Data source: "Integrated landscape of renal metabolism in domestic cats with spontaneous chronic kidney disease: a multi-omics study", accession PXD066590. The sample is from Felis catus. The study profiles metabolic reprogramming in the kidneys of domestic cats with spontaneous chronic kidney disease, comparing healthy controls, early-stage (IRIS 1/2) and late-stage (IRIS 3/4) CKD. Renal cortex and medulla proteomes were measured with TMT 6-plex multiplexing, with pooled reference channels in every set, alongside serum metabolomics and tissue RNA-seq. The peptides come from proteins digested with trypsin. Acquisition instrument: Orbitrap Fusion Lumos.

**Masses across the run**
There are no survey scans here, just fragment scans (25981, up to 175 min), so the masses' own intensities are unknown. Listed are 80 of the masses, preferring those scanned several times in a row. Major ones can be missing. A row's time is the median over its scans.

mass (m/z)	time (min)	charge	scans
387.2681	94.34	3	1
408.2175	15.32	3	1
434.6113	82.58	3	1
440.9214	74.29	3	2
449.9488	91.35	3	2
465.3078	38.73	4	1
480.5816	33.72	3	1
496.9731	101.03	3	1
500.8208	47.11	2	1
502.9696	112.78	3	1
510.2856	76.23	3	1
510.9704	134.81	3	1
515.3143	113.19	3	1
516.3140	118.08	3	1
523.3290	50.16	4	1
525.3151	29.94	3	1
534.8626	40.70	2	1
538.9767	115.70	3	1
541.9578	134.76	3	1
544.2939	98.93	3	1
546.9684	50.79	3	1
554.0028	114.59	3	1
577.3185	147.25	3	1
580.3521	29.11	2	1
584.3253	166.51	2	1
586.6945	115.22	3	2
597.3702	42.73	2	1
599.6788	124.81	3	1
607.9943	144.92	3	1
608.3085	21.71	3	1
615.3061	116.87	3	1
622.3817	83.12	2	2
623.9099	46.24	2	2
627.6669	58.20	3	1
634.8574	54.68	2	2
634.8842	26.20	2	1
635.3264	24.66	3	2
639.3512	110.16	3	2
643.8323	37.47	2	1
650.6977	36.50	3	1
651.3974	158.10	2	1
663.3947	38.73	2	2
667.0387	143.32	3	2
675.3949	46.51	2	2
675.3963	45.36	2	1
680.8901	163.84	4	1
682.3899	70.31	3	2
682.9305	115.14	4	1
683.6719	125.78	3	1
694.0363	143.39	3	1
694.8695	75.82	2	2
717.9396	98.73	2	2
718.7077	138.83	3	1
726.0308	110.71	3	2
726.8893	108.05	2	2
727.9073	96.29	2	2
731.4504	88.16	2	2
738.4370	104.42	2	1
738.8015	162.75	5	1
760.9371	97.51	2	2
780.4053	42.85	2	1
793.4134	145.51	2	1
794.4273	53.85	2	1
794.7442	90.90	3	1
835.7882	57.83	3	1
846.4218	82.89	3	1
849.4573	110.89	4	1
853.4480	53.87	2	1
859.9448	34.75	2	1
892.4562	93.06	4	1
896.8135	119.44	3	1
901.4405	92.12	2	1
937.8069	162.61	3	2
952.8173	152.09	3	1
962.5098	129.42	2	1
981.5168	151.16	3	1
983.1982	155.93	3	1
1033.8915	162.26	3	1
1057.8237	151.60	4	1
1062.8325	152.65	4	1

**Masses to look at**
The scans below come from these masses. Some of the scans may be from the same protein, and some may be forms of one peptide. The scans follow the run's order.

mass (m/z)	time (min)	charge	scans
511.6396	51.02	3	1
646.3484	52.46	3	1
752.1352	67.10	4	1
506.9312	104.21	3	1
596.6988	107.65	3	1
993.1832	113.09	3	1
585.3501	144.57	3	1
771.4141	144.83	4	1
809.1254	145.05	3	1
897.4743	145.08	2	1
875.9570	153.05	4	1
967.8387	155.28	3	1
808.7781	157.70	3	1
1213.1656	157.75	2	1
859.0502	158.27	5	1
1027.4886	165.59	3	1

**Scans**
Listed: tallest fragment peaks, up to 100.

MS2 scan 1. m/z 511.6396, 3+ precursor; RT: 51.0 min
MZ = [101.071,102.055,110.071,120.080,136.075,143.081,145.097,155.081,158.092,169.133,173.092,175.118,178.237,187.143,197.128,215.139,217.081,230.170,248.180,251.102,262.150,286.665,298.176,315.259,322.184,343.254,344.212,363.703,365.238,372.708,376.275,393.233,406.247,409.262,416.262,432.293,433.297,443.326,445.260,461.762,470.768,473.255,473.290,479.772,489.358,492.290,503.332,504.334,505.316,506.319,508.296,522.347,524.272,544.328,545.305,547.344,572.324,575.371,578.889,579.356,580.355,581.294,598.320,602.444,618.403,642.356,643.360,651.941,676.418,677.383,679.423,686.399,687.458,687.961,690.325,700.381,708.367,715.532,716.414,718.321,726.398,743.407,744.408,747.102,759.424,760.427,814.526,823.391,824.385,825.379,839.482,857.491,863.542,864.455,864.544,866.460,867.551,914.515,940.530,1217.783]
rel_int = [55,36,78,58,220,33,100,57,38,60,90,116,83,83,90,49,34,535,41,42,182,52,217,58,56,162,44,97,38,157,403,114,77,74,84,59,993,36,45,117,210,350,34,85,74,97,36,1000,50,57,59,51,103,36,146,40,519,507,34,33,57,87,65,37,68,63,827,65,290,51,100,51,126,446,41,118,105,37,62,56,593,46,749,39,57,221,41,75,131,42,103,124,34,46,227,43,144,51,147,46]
Assigned peaks:
m/z 376.275: y1 +K(+229.16)
m/z 433.297: y2 +G
m/z 504.334: y3 +A
m/z 575.371: y4 +A
m/z 676.418: y5 +T
m/z 344.212: b1 +(+229.16)-N
m/z 473.255: b2 +E
m/z 572.324: b3 +V
m/z 643.360: b4 +A
m/z 744.408: b5 +T
m/z 857.491: b6 +L
m/z 726.398: b5-H2O
m/z 839.482: b6-H2O
m/z 940.530: b7-H2O
m/z 445.260: a2
m/z 544.328: a3
m/z 716.414: a5
m/z 143.081: int(AA)
m/z 145.097: int(AT-CO)
m/z 155.081: int(AT-H2O)
m/z 173.092: int(AT)
m/z 187.143: int(TL-CO)
m/z 197.128: int(TL-H2O)
m/z 215.139: int(TL)
m/z 102.055: E immonium
m/z 230.170: cleaved tag
Assignment: (+229.16)-NEVATLTAAGK(+229.16) - very high

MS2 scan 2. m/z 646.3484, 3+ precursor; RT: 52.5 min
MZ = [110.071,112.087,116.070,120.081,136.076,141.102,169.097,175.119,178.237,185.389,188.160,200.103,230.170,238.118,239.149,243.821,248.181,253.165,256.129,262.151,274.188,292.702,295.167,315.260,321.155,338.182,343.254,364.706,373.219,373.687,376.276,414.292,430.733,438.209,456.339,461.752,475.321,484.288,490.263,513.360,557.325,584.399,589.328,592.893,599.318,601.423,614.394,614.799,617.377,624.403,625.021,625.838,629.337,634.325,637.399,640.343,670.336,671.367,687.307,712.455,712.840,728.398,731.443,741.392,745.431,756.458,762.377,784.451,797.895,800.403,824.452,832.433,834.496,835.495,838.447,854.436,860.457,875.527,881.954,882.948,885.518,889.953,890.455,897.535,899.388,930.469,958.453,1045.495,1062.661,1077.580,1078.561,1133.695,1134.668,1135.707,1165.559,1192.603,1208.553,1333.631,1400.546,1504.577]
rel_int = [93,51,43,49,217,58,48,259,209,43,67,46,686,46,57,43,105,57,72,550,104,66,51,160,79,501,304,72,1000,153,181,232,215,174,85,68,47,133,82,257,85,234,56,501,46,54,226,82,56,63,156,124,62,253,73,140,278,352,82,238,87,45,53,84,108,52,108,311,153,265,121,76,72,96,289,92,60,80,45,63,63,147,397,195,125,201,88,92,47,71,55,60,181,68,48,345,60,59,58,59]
Assigned peaks:
m/z 175.119: y1 +R
m/z 262.151: y2 +S
m/z 490.263: y4 +VE
m/z 745.431: y6 +VR
m/z 373.219: y6++
m/z 860.457: y7 +D
m/z 430.733: y7++
m/z 712.840: y12++
m/z 762.377: y13++ +V
m/z 797.895: y14++ +A
m/z 343.254: b1 +(+229.16)-I
m/z 414.292: b2 +A
m/z 513.360: b3 +V
m/z 584.399: b4 +A
m/z 712.455: b5 +Q
m/z 875.527: b6 +Y
m/z 1077.580: b8 +SD
m/z 1192.603: b9 +D
m/z 838.447: b13++
m/z 881.954: b14++ +S
m/z 629.337: y5-NH3
m/z 728.398: y6-NH3
m/z 364.706: y6-NH3++
m/z 958.453: y8-NH3
m/z 1045.495: y9-NH3
m/z 1208.553: y10-NH3
m/z 315.260: a1
m/z 640.343: precursor-H2O+++
m/z 484.288: int(VRVE)
m/z 112.087: R-NH3 immonium
m/z 136.076: Y immonium
m/z 230.170: cleaved tag
Assignment: (+229.16)-IAVAQYSDDVRVESR - very high

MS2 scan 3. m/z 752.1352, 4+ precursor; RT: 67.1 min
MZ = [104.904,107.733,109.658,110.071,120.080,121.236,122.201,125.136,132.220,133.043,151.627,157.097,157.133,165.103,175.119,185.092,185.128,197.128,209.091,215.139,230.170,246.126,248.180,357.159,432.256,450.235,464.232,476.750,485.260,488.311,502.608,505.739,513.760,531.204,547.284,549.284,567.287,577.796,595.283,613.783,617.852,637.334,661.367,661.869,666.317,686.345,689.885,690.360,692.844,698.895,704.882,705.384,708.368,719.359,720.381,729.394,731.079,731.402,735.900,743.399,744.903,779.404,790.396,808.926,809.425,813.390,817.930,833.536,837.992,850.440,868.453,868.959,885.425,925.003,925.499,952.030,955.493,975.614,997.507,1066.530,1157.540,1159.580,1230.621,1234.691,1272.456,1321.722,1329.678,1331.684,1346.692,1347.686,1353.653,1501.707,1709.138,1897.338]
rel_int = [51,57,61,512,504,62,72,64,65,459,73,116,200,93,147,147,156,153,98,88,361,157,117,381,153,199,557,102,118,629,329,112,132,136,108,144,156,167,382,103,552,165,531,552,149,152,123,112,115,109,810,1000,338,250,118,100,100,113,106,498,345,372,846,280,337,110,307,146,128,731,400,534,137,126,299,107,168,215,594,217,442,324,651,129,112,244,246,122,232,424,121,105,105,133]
Assigned peaks:
m/z 175.119: y1 +R
m/z 833.536: y5
m/z 975.614: y7 +AA
m/z 488.311: y7++
m/z 1234.691: y10 +GSD
m/z 617.852: y10++
m/z 1321.722: y11 +S
m/z 661.367: y11++
m/z 704.882: y12++ +S
m/z 502.608: y13+++ +P
m/z 817.930: y14++ +E
m/z 868.453: y15++ +T
m/z 925.003: y16++ +L
m/z 719.359: y18+++ +FC(+57.02)
m/z 185.128: b2 +LA
m/z 595.283: b6
m/z 708.368: b7 +I
m/z 779.404: b8 +A
m/z 850.440: b9 +A
m/z 997.507: b10 +F
m/z 1157.540: b11 +C(+57.02)
m/z 686.345: b13++ +LT
m/z 744.903: y13-NH3++
m/z 808.926: y14-H2O++
m/z 690.360: b7-H2O
m/z 1353.653: b13-H2O
m/z 157.133: a2
m/z 567.287: a6
m/z 157.097: int(PS-CO)
m/z 185.092: int(PS)
m/z 197.128: int(LT-H2O)
m/z 215.139: int(LT)
m/z 531.204: int(PSSGSD)
m/z 110.071: H immonium
m/z 120.080: F immonium
m/z 133.043: C(cam) immonium
m/z 230.170: cleaved tag
m/z 661.869: y11++ isotope
m/z 705.384: y12++ isotope
m/z 809.425: y14-H2O++ isotope
m/z 868.959: y15++ isotope
Assignment: LASGEHIAAFC(+57.02)LTEPSSGSDAASIK(+229.16)TR - very high

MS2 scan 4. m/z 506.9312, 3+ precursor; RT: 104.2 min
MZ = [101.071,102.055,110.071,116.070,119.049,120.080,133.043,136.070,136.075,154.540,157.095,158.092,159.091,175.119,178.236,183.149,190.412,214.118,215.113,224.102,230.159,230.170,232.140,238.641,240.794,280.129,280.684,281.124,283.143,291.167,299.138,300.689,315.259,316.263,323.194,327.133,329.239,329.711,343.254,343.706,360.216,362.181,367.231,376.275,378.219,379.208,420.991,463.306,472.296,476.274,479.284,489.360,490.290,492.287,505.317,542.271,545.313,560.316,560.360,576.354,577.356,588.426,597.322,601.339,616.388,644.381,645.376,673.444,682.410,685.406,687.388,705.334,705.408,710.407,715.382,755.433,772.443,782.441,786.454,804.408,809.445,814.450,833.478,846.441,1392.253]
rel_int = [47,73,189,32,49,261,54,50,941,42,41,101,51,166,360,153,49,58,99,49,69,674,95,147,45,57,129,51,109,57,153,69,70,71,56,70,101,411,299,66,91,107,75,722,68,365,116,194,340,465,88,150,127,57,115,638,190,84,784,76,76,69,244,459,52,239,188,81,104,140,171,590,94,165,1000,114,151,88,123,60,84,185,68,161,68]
Assigned peaks:
m/z 175.119: y1 +R
m/z 232.140: y2 +G
m/z 379.208: y3 +F
m/z 542.271: y4 +Y
m/z 705.334: y5 +Y
m/z 804.408: y6 +V
m/z 343.254: b1 +(+229.16)-L
m/z 472.296: b2 +E
m/z 601.339: b3 +E
m/z 715.382: b4 +N
m/z 814.450: b5 +V
m/z 158.092: y1-NH3
m/z 215.113: y2-NH3
m/z 362.181: y3-NH3
m/z 315.259: a1
m/z 687.388: a4
m/z 786.454: a5
m/z 102.055: E immonium
m/z 120.080: F immonium
m/z 136.075: Y immonium
m/z 230.170: cleaved tag
Assignment: (+229.16)-LEENVYYFGR - very high

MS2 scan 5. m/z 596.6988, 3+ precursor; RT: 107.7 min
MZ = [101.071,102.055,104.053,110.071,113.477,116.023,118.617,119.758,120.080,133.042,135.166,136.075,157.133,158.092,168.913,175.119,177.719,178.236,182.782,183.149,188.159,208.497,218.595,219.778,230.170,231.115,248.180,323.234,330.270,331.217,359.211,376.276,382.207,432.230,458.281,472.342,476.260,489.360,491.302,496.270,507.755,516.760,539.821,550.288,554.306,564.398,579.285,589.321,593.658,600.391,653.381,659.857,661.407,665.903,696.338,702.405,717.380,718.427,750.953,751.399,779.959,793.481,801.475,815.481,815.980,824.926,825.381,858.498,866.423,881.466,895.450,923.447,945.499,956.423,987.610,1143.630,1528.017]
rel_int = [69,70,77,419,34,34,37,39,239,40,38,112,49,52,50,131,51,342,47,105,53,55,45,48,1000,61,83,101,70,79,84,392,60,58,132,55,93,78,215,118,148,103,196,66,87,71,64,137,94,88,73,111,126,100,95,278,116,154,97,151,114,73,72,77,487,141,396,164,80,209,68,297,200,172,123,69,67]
Assigned peaks:
m/z 175.119: y1 +R
m/z 323.234: y3++ +K(+229.16)I
m/z 987.610: y7
m/z 600.391: y9++ +LV
m/z 665.903: y10++ +M
m/z 359.211: b1 +(+229.16)-E
m/z 458.281: b2 +V
m/z 589.321: b3 +M
m/z 702.405: b4 +L
m/z 801.475: b5 +V
m/z 858.498: b6 +G
m/z 1143.630: b9 +IGD
m/z 750.953: b10++ +K(+229.16)
m/z 158.092: y1-NH3
m/z 331.217: a1
m/z 102.055: E immonium
m/z 104.053: M immonium
m/z 230.170: cleaved tag
Assignment: (+229.16)-EVMLVGIGDK(+229.16)IR - very high

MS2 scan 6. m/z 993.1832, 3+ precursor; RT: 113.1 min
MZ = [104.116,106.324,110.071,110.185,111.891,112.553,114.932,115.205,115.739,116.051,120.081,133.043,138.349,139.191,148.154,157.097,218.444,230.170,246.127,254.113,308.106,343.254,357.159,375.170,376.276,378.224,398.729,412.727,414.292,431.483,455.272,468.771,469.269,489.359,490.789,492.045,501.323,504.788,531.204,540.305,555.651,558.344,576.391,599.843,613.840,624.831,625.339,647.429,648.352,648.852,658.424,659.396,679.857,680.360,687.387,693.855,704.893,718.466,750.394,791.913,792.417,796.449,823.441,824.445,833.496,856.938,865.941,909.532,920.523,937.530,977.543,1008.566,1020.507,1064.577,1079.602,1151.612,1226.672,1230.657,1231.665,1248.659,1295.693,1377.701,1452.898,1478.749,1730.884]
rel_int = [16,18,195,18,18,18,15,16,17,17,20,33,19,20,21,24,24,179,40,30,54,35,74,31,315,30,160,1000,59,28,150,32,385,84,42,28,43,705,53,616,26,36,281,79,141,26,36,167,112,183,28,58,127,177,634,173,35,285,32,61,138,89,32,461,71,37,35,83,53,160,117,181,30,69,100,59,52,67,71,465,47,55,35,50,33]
Assigned peaks:
m/z 376.276: y1 +K(+229.16)
m/z 489.359: y2 +I
m/z 576.391: y3 +S
m/z 647.429: y4 +A
m/z 718.466: y5 +A
m/z 833.496: y6 +D
m/z 920.523: y7 +S
m/z 977.543: y8 +G
m/z 1064.577: y9 +S
m/z 1151.612: y10 +S
m/z 1248.659: y11 +P
m/z 624.831: y11++
m/z 1377.701: y12 +E
m/z 1478.749: y13 +T
m/z 343.254: b1 +(+229.16)-L
m/z 414.292: b2 +A
m/z 501.323: b3 +S
m/z 558.344: b4 +G
m/z 687.387: b5 +E
m/z 824.445: b6 +H
m/z 412.727: b6++
m/z 937.530: b7 +I
m/z 469.269: b7++
m/z 1008.566: b8 +A
m/z 504.788: b8++
m/z 1079.602: b9 +A
m/z 540.305: b9++
m/z 1226.672: b10 +F
m/z 613.840: b10++
m/z 693.855: b11++ +C(+57.02)
m/z 750.394: b12++ +L
m/z 1230.657: y11-H2O
m/z 791.913: b13-H2O++
m/z 1020.507: b18-H2O++
m/z 659.396: a5
m/z 796.449: a6
m/z 909.532: a7
m/z 308.106: int(FC(+57.02))
m/z 357.159: int(C(+57.02)LT-H2O)
m/z 375.170: int(C(+57.02)LT)
m/z 531.204: int(PSSGSD)
m/z 110.071: H immonium
m/z 120.081: F immonium
m/z 133.043: C(cam) immonium
m/z 230.170: cleaved tag
m/z 1231.665: y11-H2O isotope
Assignment: (+229.16)-LASGEHIAAFC(+57.02)LTEPSSGSDAASIK(+229.16) - very high

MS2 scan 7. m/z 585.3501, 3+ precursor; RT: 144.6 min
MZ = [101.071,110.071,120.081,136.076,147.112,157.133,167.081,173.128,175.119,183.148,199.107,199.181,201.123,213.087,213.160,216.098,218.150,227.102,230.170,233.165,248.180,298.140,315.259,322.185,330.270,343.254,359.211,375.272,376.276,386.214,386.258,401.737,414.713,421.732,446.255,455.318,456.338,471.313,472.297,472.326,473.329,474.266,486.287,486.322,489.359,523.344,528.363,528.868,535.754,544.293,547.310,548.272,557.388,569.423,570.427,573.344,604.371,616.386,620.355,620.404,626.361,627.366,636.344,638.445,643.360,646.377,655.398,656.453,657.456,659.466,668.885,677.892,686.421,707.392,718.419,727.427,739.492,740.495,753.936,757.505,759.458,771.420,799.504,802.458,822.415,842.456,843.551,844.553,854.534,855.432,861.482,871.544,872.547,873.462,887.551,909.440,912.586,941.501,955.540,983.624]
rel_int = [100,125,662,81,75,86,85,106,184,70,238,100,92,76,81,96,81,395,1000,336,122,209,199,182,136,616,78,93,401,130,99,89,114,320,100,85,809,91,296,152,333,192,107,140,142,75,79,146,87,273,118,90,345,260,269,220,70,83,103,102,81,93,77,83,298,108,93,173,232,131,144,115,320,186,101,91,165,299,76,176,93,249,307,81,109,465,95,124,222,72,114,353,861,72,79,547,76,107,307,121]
Assigned peaks:
m/z 175.119: y1 +R
m/z 474.266: y4 +GLE
m/z 686.421: y6 +LV
m/z 799.504: y7 +I
m/z 912.586: y8 +L
m/z 983.624: y9 +A
m/z 544.293: b3 +(+229.16)-QEG
m/z 643.360: b4 +V
m/z 771.420: b5 +Q
m/z 842.456: b6 +A
m/z 955.540: b7 +L
m/z 101.071: Q immonium
m/z 230.170: cleaved tag
Assignment: (+229.16)-QEGVQALILVGLER - very high

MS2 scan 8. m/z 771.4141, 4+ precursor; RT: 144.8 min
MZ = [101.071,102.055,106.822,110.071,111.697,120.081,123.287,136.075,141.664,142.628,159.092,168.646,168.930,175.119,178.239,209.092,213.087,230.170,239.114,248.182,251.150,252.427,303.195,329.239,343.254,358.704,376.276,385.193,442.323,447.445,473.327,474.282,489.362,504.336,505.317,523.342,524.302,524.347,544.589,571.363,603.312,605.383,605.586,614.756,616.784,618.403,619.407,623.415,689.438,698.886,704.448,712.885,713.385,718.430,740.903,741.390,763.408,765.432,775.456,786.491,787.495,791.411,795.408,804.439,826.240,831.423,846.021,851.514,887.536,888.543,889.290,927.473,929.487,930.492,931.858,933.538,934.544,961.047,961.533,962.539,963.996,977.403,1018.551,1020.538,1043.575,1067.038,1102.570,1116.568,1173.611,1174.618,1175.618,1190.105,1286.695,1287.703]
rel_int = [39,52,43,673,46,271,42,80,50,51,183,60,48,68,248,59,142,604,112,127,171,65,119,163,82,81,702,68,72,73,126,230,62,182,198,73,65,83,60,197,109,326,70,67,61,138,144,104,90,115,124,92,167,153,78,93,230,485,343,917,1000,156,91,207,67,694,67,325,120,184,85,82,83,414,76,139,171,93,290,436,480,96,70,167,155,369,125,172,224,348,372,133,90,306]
Assigned peaks:
m/z 376.276: y1 +K(+229.16)
m/z 504.336: y2 +Q
m/z 605.383: y3 +T
m/z 303.195: y3++
m/z 704.448: y4 +V
m/z 851.514: y5 +F
m/z 804.439: y12++
m/z 963.996: y15++ +GFD
m/z 1020.538: y16++ +L
m/z 329.239: b1 +(+229.16)-V
m/z 603.312: b3 +C(+57.02)N
m/z 831.423: b5 +LD
m/z 930.492: b6 +V
m/z 1043.575: b7 +I
m/z 1067.038: b17++
m/z 1116.568: b18++ +V
m/z 1190.105: b19++ +F
m/z 524.302: y7-NH3++
m/z 1175.618: y19-NH3++
m/z 101.071: Q immonium
m/z 120.081: F immonium
m/z 230.170: cleaved tag
Assignment: (+229.16)-VC(+57.02)NLDVILGFDGSRDQNVFVTQK(+229.16) - very high

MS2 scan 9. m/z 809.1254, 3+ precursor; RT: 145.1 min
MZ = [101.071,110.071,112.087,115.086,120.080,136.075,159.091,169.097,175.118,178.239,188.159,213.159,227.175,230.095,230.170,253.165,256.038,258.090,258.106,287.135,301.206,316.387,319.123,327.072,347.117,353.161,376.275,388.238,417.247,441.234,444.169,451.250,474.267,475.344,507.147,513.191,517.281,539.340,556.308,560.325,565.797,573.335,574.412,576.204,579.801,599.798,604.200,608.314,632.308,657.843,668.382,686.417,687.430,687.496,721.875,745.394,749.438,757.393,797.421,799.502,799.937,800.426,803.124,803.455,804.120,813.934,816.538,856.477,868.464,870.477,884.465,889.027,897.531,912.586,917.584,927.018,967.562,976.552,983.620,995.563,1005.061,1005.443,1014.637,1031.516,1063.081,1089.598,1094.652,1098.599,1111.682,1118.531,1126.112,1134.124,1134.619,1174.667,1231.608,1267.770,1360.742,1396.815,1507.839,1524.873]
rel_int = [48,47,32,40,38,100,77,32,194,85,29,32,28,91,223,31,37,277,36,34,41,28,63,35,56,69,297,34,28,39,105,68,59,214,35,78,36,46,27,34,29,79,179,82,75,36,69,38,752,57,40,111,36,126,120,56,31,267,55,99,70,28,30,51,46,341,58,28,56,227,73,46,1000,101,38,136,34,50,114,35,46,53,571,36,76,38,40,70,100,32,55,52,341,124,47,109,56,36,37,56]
Against scan 7, the neutral mass is about 671.33 Da heavier. Recurring here: that scan's y1, y4, y6, y7, y8 and y9.
Assigned peaks:
m/z 175.118: y1 +R
m/z 417.247: y3 +LE
m/z 474.267: y4 +G
m/z 573.335: y5 +V
m/z 686.417: y6 +L
m/z 799.502: y7 +I
m/z 912.586: y8 +L
m/z 983.620: y9 +A
m/z 1111.682: y10 +Q
m/z 1267.770: y12 +GV
m/z 1396.815: y13 +E
m/z 1524.873: y14 +Q
m/z 897.531: y16++ +LR
m/z 1063.081: y19++ +SED
m/z 301.206: b1 +(+229.16)-A
m/z 388.238: b2 +S
m/z 517.281: b3 +E
m/z 632.308: b4 +D
m/z 745.394: b5 +L
m/z 451.250: b6++ +R
m/z 579.801: b8++ +QE
m/z 608.314: b9++ +G
m/z 657.843: b10++ +V
m/z 721.875: b11++ +Q
m/z 757.393: b12++ +A
m/z 813.934: b13++ +L
m/z 870.477: b14++ +I
m/z 927.018: b15++ +L
m/z 976.552: b16++ +V
m/z 1005.061: b17++ +G
m/z 287.135: y2-NH3
m/z 556.308: y5-NH3
m/z 1094.652: y10-NH3
m/z 1507.839: y14-NH3
m/z 889.027: y16-NH3++
m/z 884.465: b6-NH3
m/z 599.798: b9-NH3++
m/z 803.124: precursor-H2O+++
m/z 803.455: precursor-NH3+++
m/z 213.159: int(LV)
m/z 227.175: int(LI)
m/z 258.106: int(QE)
m/z 101.071: Q immonium
m/z 112.087: R-NH3 immonium
m/z 230.170: cleaved tag
Assignment: (+229.16)-ASEDLRQEGVQALILVGLER - very high

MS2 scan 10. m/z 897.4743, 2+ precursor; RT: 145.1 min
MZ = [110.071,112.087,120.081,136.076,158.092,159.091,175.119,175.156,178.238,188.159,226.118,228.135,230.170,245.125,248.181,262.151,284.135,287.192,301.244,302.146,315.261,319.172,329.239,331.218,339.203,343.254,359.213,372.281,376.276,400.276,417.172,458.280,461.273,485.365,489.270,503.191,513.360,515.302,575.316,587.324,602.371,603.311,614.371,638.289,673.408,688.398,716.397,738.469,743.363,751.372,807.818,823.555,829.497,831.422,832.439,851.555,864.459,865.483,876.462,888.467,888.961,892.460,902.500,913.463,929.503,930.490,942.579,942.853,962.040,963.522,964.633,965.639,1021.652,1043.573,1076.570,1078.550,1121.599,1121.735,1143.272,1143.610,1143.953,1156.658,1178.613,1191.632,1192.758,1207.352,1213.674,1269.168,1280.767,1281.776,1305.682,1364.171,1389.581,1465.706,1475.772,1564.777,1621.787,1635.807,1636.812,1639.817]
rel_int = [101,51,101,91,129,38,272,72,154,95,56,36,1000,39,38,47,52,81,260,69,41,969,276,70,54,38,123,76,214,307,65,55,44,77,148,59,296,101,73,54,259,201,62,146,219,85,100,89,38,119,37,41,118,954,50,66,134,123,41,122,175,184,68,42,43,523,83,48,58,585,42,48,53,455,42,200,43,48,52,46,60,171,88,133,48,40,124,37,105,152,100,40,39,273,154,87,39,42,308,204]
Compared with scan 8, the neutral mass is about 1288.69 Da lighter. Shared peaks include scan 8's b1, b3, b5, b6 and b7.
Assigned peaks:
m/z 175.119: y1 +R
m/z 262.151: y2 +S
m/z 319.172: y3 +G
m/z 638.289: y6 +GFD
m/z 751.372: y7 +L
m/z 864.459: y8 +I
m/z 963.522: y9 +V
m/z 1078.550: y10 +D
m/z 1191.632: y11 +L
m/z 1305.682: y12 +N
m/z 1465.706: y13 +C(+57.02)
m/z 329.239: b1 +(+229.16)-V
m/z 489.270: b2 +C(+57.02)
m/z 603.311: b3 +N
m/z 716.397: b4 +L
m/z 831.422: b5 +D
m/z 930.490: b6 +V
m/z 1043.573: b7 +I
m/z 1156.658: b8 +L
m/z 1213.674: b9 +G
m/z 1475.772: b11 +FD
m/z 158.092: y1-NH3
m/z 245.125: y2-NH3
m/z 302.146: y3-NH3
m/z 417.172: y4-NH3
m/z 913.463: b6-NH3
m/z 301.244: a1
m/z 461.273: a2
m/z 575.316: a3
m/z 688.398: a4
m/z 902.500: a6
m/z 888.467: precursor-H2O++
m/z 888.961: precursor-NH3++
m/z 228.135: int(NL)
m/z 503.191: int(C(+57.02)NLD)
m/z 112.087: R-NH3 immonium
m/z 120.081: F immonium
m/z 230.170: cleaved tag
Assignment: (+229.16)-VC(+57.02)NLDVILGFDGSR - very high

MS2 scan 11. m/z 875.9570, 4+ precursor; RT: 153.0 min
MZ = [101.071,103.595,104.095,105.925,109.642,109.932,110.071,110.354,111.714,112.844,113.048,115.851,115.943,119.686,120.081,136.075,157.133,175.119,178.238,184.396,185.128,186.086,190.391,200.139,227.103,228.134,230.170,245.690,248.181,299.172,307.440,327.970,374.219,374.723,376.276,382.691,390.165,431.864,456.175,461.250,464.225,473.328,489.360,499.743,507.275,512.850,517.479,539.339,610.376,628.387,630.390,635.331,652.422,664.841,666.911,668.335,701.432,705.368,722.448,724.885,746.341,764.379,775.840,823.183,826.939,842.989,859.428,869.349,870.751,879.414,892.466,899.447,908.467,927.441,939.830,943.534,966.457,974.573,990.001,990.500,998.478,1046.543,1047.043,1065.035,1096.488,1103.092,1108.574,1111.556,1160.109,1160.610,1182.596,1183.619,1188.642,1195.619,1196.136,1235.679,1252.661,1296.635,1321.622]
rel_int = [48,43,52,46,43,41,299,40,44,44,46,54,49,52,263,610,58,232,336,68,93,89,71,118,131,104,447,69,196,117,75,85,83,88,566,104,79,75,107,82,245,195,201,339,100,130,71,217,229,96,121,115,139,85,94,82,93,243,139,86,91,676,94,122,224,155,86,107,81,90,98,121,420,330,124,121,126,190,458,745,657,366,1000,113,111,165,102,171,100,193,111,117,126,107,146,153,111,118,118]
Assigned peaks:
m/z 175.119: y1 +R
m/z 461.250: y4 +QSA
m/z 879.414: y8
m/z 966.457: y9 +S
m/z 826.939: y13++
m/z 908.467: y14++ +Y
m/z 990.001: y15++ +Y
m/z 1046.543: y16++ +I
m/z 1103.092: y17++ +I
m/z 1160.109: y18++ +N
m/z 1195.619: y19++ +A
m/z 507.275: b2 +(+229.16)-NY
m/z 635.331: b3 +Q
m/z 764.379: b4 +E
m/z 927.441: b5 +Y
m/z 998.478: b6 +A
m/z 1111.556: b7 +L
m/z 1182.596: b8 +A
m/z 1296.635: b9 +N
m/z 899.447: y14-H2O++
m/z 299.172: int(LAN)
m/z 101.071: Q immonium
m/z 136.075: Y immonium
m/z 230.170: cleaved tag
m/z 990.500: y15++ isotope
m/z 1160.610: y18++ isotope
Assignment: (+229.16)-NYQEYALANIIYYSLK(+229.16)ESTTSEQSAR - very high

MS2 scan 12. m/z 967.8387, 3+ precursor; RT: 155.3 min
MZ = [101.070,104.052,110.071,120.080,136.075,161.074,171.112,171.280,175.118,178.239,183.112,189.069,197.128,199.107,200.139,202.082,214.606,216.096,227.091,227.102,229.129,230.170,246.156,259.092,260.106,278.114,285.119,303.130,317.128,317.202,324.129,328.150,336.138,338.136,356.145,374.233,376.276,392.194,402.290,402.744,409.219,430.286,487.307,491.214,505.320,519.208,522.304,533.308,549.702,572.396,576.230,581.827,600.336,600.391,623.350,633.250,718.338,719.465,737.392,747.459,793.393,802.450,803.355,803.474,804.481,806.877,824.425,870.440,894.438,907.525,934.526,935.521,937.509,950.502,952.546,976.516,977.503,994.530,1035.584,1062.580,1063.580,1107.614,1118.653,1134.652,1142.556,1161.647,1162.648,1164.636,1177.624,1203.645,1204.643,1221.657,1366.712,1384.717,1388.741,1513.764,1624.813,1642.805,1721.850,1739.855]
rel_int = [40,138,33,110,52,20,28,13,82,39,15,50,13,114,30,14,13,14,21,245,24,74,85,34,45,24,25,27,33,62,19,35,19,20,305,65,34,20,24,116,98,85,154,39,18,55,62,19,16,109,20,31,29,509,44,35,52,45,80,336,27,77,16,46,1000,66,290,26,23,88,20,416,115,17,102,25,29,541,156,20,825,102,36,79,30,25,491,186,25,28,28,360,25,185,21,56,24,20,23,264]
Assigned peaks:
m/z 175.118: y1 +R
m/z 246.156: y2 +A
m/z 409.219: y3 +Y
m/z 522.304: y4 +L
m/z 623.350: y5 +T
m/z 737.392: y6 +N
m/z 824.425: y7 +S
m/z 937.509: y8 +L
m/z 994.530: y9 +G
m/z 1107.614: y10 +L
m/z 1164.636: y11 +G
m/z 1221.657: y12 +G
m/z 1384.717: y13 +Y
m/z 1513.764: y14 +E
m/z 1642.805: y15 +E
m/z 1739.855: y16 +P
m/z 870.440: y16++
m/z 317.202: b1 +(+229.16)-S
m/z 430.286: b2 +L
m/z 487.307: b3 +G
m/z 600.391: b4 +L
m/z 747.459: b5 +F
m/z 804.481: b6 +G
m/z 935.521: b7 +M
m/z 1063.580: b8 +Q
m/z 1162.648: b9 +V
m/z 1388.741: b11 +PE
m/z 229.129: y2-NH3
m/z 392.194: y3-NH3
m/z 976.516: y9-H2O
m/z 977.503: y9-NH3
m/z 1203.645: y12-H2O
m/z 1366.712: y13-H2O
m/z 1721.850: y16-H2O
m/z 1142.556: y21-H2O++
m/z 402.290: a2
m/z 572.396: a4
m/z 719.465: a5
m/z 907.525: a7
m/z 1035.584: a8
m/z 1134.652: a9
m/z 161.074: int(GM-CO)
m/z 171.112: int(LG)
m/z 189.069: int(GM)
m/z 197.128: int(VP)
m/z 199.107: int(PE-CO)
m/z 202.082: int(SN)
m/z 216.096: int(NT)
m/z 227.102: int(PE)
m/z 259.092: int(EE)
m/z 260.106: int(MQ)
m/z 278.114: int(YGG)
m/z 285.119: int(SNT-H2O)
m/z 303.130: int(SNT)
m/z 317.128: int(GMQ)
m/z 336.138: int(FGM)
m/z 338.136: int(PEE-H2O)
m/z 356.145: int(PEE)
m/z 519.208: int(PEEY)
m/z 576.230: int(PEEYG)
m/z 633.250: int(PEEYGG)
m/z 101.070: Q immonium
m/z 104.052: M immonium
m/z 120.080: F immonium
m/z 136.075: Y immonium
m/z 230.170: cleaved tag
m/z 1204.643: y12-H2O isotope
Assignment: (+229.16)-SLGLFGMQVPEEYGGLGLSNTLYAR - very high

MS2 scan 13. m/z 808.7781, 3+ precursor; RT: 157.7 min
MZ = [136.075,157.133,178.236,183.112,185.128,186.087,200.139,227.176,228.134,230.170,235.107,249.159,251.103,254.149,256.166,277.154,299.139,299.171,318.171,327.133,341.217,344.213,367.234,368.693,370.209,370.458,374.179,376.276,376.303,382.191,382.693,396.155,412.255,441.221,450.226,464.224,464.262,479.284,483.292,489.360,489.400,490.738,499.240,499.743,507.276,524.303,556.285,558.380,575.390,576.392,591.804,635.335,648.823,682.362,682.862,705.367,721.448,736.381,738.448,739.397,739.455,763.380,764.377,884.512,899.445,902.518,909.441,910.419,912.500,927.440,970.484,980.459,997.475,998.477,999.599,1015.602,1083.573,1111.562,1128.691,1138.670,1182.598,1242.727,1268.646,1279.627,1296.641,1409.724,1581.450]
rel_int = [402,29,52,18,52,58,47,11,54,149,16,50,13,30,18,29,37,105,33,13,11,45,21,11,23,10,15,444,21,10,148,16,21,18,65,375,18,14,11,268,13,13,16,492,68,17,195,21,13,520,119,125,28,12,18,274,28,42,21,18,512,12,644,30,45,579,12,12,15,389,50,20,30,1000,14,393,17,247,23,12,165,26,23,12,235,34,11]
Relative to scan 11, the neutral mass is about 1076.49 Da lighter. Recurring here: that scan's b2, b3, b4, b5, b6, b7, b8 and b9.
Assigned peaks:
m/z 376.276: y1 +K(+229.16)
m/z 489.360: y2 +L
m/z 576.392: y3 +S
m/z 739.455: y4 +Y
m/z 902.518: y5 +Y
m/z 1015.602: y6 +I
m/z 1128.691: y7 +I
m/z 1242.727: y8 +N
m/z 344.213: b1 +(+229.16)-N
m/z 507.276: b2 +Y
m/z 635.335: b3 +Q
m/z 764.377: b4 +E
m/z 927.440: b5 +Y
m/z 998.477: b6 +A
m/z 1111.562: b7 +L
m/z 1182.598: b8 +A
m/z 1296.641: b9 +N
m/z 1409.724: b10 +I
m/z 558.380: y3-H2O
m/z 721.448: y4-H2O
m/z 884.512: y5-H2O
m/z 910.419: b5-NH3
m/z 980.459: b6-H2O
m/z 479.284: a2
m/z 736.381: a4
m/z 899.445: a5
m/z 970.484: a6
m/z 1083.573: a7
m/z 1268.646: a9
m/z 157.133: int(AL-CO)
m/z 185.128: int(AL)
m/z 186.087: int(AN)
m/z 200.139: int(NI-CO)
m/z 227.176: int(II)
m/z 228.134: int(NI)
m/z 235.107: int(YA)
m/z 249.159: int(IY-CO)
m/z 251.103: int(YS)
m/z 256.166: int(ALA)
m/z 277.154: int(IY)
m/z 299.139: int(YY-CO)
m/z 299.171: int(LAN)
m/z 327.133: int(YY)
m/z 341.217: int(NII)
m/z 370.209: int(ALAN)
m/z 412.255: int(LANI)
m/z 136.075: Y immonium
m/z 230.170: cleaved tag
Assignment: (+229.16)-NYQEYALANIIYYSLK(+229.16) - very high

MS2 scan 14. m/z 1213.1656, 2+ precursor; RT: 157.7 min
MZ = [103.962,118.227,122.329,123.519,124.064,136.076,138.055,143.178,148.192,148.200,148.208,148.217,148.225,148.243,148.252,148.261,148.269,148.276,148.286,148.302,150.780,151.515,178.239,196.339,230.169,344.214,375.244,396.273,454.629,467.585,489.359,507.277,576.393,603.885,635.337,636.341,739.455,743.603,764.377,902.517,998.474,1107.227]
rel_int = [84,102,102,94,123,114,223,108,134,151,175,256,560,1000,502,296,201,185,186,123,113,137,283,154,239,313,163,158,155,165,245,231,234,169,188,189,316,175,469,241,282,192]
Assigned peaks:
m/z 489.359: y2 +LK(+229.16)
m/z 576.393: y3 +S
m/z 739.455: y4 +Y
m/z 902.517: y5 +Y
m/z 344.214: b1 +(+229.16)-N
m/z 507.277: b2 +Y
m/z 635.337: b3 +Q
m/z 764.377: b4 +E
m/z 998.474: b6 +YA
m/z 136.076: Y immonium
m/z 230.169: cleaved tag
m/z 636.341: b3 isotope
Assignment: (+229.16)-NYQEYALANIIYYSLK(+229.16) with an M+1 precursor - very high

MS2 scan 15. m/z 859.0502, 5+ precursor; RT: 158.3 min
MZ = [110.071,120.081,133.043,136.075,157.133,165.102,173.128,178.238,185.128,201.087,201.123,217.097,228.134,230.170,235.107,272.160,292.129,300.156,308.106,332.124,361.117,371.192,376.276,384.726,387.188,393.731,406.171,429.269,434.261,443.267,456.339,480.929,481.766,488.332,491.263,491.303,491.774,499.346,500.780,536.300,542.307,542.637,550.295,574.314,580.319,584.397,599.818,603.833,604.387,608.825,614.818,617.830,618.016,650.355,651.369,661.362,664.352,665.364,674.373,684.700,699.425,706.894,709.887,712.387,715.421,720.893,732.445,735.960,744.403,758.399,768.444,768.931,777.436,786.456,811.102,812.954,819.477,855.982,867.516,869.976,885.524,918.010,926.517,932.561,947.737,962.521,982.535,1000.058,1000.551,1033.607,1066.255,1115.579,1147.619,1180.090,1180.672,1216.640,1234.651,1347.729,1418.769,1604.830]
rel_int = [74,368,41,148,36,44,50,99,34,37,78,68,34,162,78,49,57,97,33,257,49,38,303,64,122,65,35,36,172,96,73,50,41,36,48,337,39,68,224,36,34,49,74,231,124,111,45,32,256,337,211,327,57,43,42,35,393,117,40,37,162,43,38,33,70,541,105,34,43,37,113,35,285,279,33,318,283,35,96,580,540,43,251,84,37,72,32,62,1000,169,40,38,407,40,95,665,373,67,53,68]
Assigned peaks:
m/z 376.276: y1 +K(+229.16)
m/z 491.303: y2 +D
m/z 604.387: y3 +L
m/z 732.445: y4 +Q
m/z 819.477: y5 +S
m/z 932.561: y6 +L
m/z 1033.607: y7 +T
m/z 1180.672: y8 +F
m/z 499.346: b3 +(+229.16)-VGL
m/z 962.521: b7
m/z 481.766: b7++
m/z 550.295: b8++ +H
m/z 614.818: b9++ +E
m/z 664.352: b10++ +V
m/z 720.893: b11++ +L
m/z 480.929: b11+++
m/z 777.436: b12++ +L
m/z 812.954: b13++ +A
m/z 542.307: b13+++
m/z 869.976: b14++ +N
m/z 580.319: b14+++
m/z 926.517: b15++ +I
m/z 618.016: b15+++
m/z 1000.058: b16++ +F
m/z 1115.579: b18++ +C(+57.02)A
m/z 715.421: y4-NH3
m/z 712.387: b11-NH3++
m/z 918.010: b15-NH3++
m/z 157.133: int(LA-CO)
m/z 173.128: int(LS-CO)
m/z 185.128: int(LA)
m/z 201.087: int(AE)
m/z 201.123: int(LS)
m/z 228.134: int(NI)
m/z 235.107: int(AY)
m/z 292.129: int(YQ)
m/z 308.106: int(FC(+57.02))
m/z 361.117: int(C(+57.02)AE)
m/z 406.171: int(YQN)
m/z 110.071: H immonium
m/z 120.081: F immonium
m/z 133.043: C(cam) immonium
m/z 136.075: Y immonium
m/z 230.170: cleaved tag
m/z 542.637: b13+++ isotope
Assignment: (+229.16)-VGLPNHDHEVLLANIFC(+57.02)AEAYYQNLFTLSQLDK(+229.16) - very high

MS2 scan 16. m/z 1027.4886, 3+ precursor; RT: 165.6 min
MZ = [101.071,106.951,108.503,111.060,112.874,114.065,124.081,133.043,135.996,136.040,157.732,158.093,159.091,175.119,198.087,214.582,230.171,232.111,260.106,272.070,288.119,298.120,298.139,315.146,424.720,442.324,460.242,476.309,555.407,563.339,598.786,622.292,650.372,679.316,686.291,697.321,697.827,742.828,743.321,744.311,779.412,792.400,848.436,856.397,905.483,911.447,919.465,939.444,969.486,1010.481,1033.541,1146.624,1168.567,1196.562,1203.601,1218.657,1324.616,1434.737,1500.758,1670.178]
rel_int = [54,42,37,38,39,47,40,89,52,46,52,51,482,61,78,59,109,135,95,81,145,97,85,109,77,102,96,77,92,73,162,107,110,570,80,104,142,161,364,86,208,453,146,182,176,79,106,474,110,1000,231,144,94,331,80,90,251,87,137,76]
Assigned peaks:
m/z 175.119: y1 +R
m/z 686.291: y6
m/z 743.321: y7 +G
m/z 856.397: y8 +L
m/z 969.486: y9 +I
m/z 476.309: b2 +(+229.16)-VF
m/z 563.339: b3 +S
m/z 650.372: b4 +S
m/z 779.412: b5 +E
m/z 939.444: b6 +C(+57.02)
m/z 1010.481: b7 +A
m/z 1196.562: b8 +W
m/z 1324.616: b9 +Q
m/z 158.093: y1-NH3
m/z 622.292: y6-CH4SO
m/z 679.316: y7-CH4SO
m/z 792.400: y8-CH4SO
m/z 905.483: y9-CH4SO
m/z 1033.541: y10-CH4SO
m/z 1146.624: y11-CH4SO
m/z 911.447: a6
m/z 1168.567: a8
m/z 232.111: int(C(+57.02)V-CO)
m/z 260.106: int(C(+57.02)V)
m/z 288.119: int(SEA)
m/z 315.146: int(WQ)
m/z 101.071: Q immonium
m/z 133.043: C(cam) immonium
m/z 159.091: W immonium
m/z 230.171: cleaved tag
Assignment: (+229.16)-VFSSEC(+57.02)AWQC(+57.02)VSEALQILGGSGYM(+15.99)R - very high

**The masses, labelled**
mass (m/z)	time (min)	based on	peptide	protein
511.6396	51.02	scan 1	(+229.16)-NEVATLTAAGK(+229.16)	ATP5F1C
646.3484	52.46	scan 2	(+229.16)-IAVAQYSDDVRVESR	COL6A3
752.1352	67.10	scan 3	LASGEHIAAFC(+57.02)LTEPSSGSDAASIK(+229.16)TR	ACAD9
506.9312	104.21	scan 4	(+229.16)-LEENVYYFGR	ACAD9
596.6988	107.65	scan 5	(+229.16)-EVMLVGIGDK(+229.16)IR	ATP5F1C
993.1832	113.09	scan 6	(+229.16)-LASGEHIAAFC(+57.02)LTEPSSGSDAASIK(+229.16)	ACAD9
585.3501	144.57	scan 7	(+229.16)-QEGVQALILVGLER	COL6A3
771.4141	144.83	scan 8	(+229.16)-VC(+57.02)NLDVILGFDGSRDQNVFVTQK(+229.16)	COL6A3
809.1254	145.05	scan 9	(+229.16)-ASEDLRQEGVQALILVGLER	COL6A3
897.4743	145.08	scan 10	(+229.16)-VC(+57.02)NLDVILGFDGSR	COL6A3
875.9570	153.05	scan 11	(+229.16)-NYQEYALANIIYYSLK(+229.16)ESTTSEQSAR	ATP5F1C
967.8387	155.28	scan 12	(+229.16)-SLGLFGMQVPEEYGGLGLSNTLYAR	ACAD9
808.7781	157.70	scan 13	(+229.16)-NYQEYALANIIYYSLK(+229.16)	ATP5F1C
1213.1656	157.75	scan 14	(+229.16)-NYQEYALANIIYYSLK(+229.16) with an M+1 precursor	ATP5F1C
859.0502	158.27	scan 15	(+229.16)-VGLPNHDHEVLLANIFC(+57.02)AEAYYQNLFTLSQLDK(+229.16)	ACAD9
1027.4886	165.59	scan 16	(+229.16)-VFSSEC(+57.02)AWQC(+57.02)VSEALQILGGSGYM(+15.99)R	ACAD9

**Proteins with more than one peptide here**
- Scans 1, 5, 11, 13 and 14: 4 peptides of ATP synthase subunit gamma (ATP5F1C, A0ABI7YGW2). These scans cover residues 116-138 and 228-253 of its 298 residues.
- Scans 2, 7, 8, 9 and 10: 5 peptides of Collagen type VI alpha 3 chain (COL6A3, A0ABI7X184). These scans cover residues 669-683, 1628-1650 and 1759-1778 of its 2972 residues.
- Scans 3, 4, 6, 12, 15 and 16: 6 peptides of Acyl-CoA dehydrogenase family member 9 (ACAD9, A0ABI7WV79). These scans cover residues 103-127, 169-195, 384-408, 501-510 and 556-588 of its 621 residues.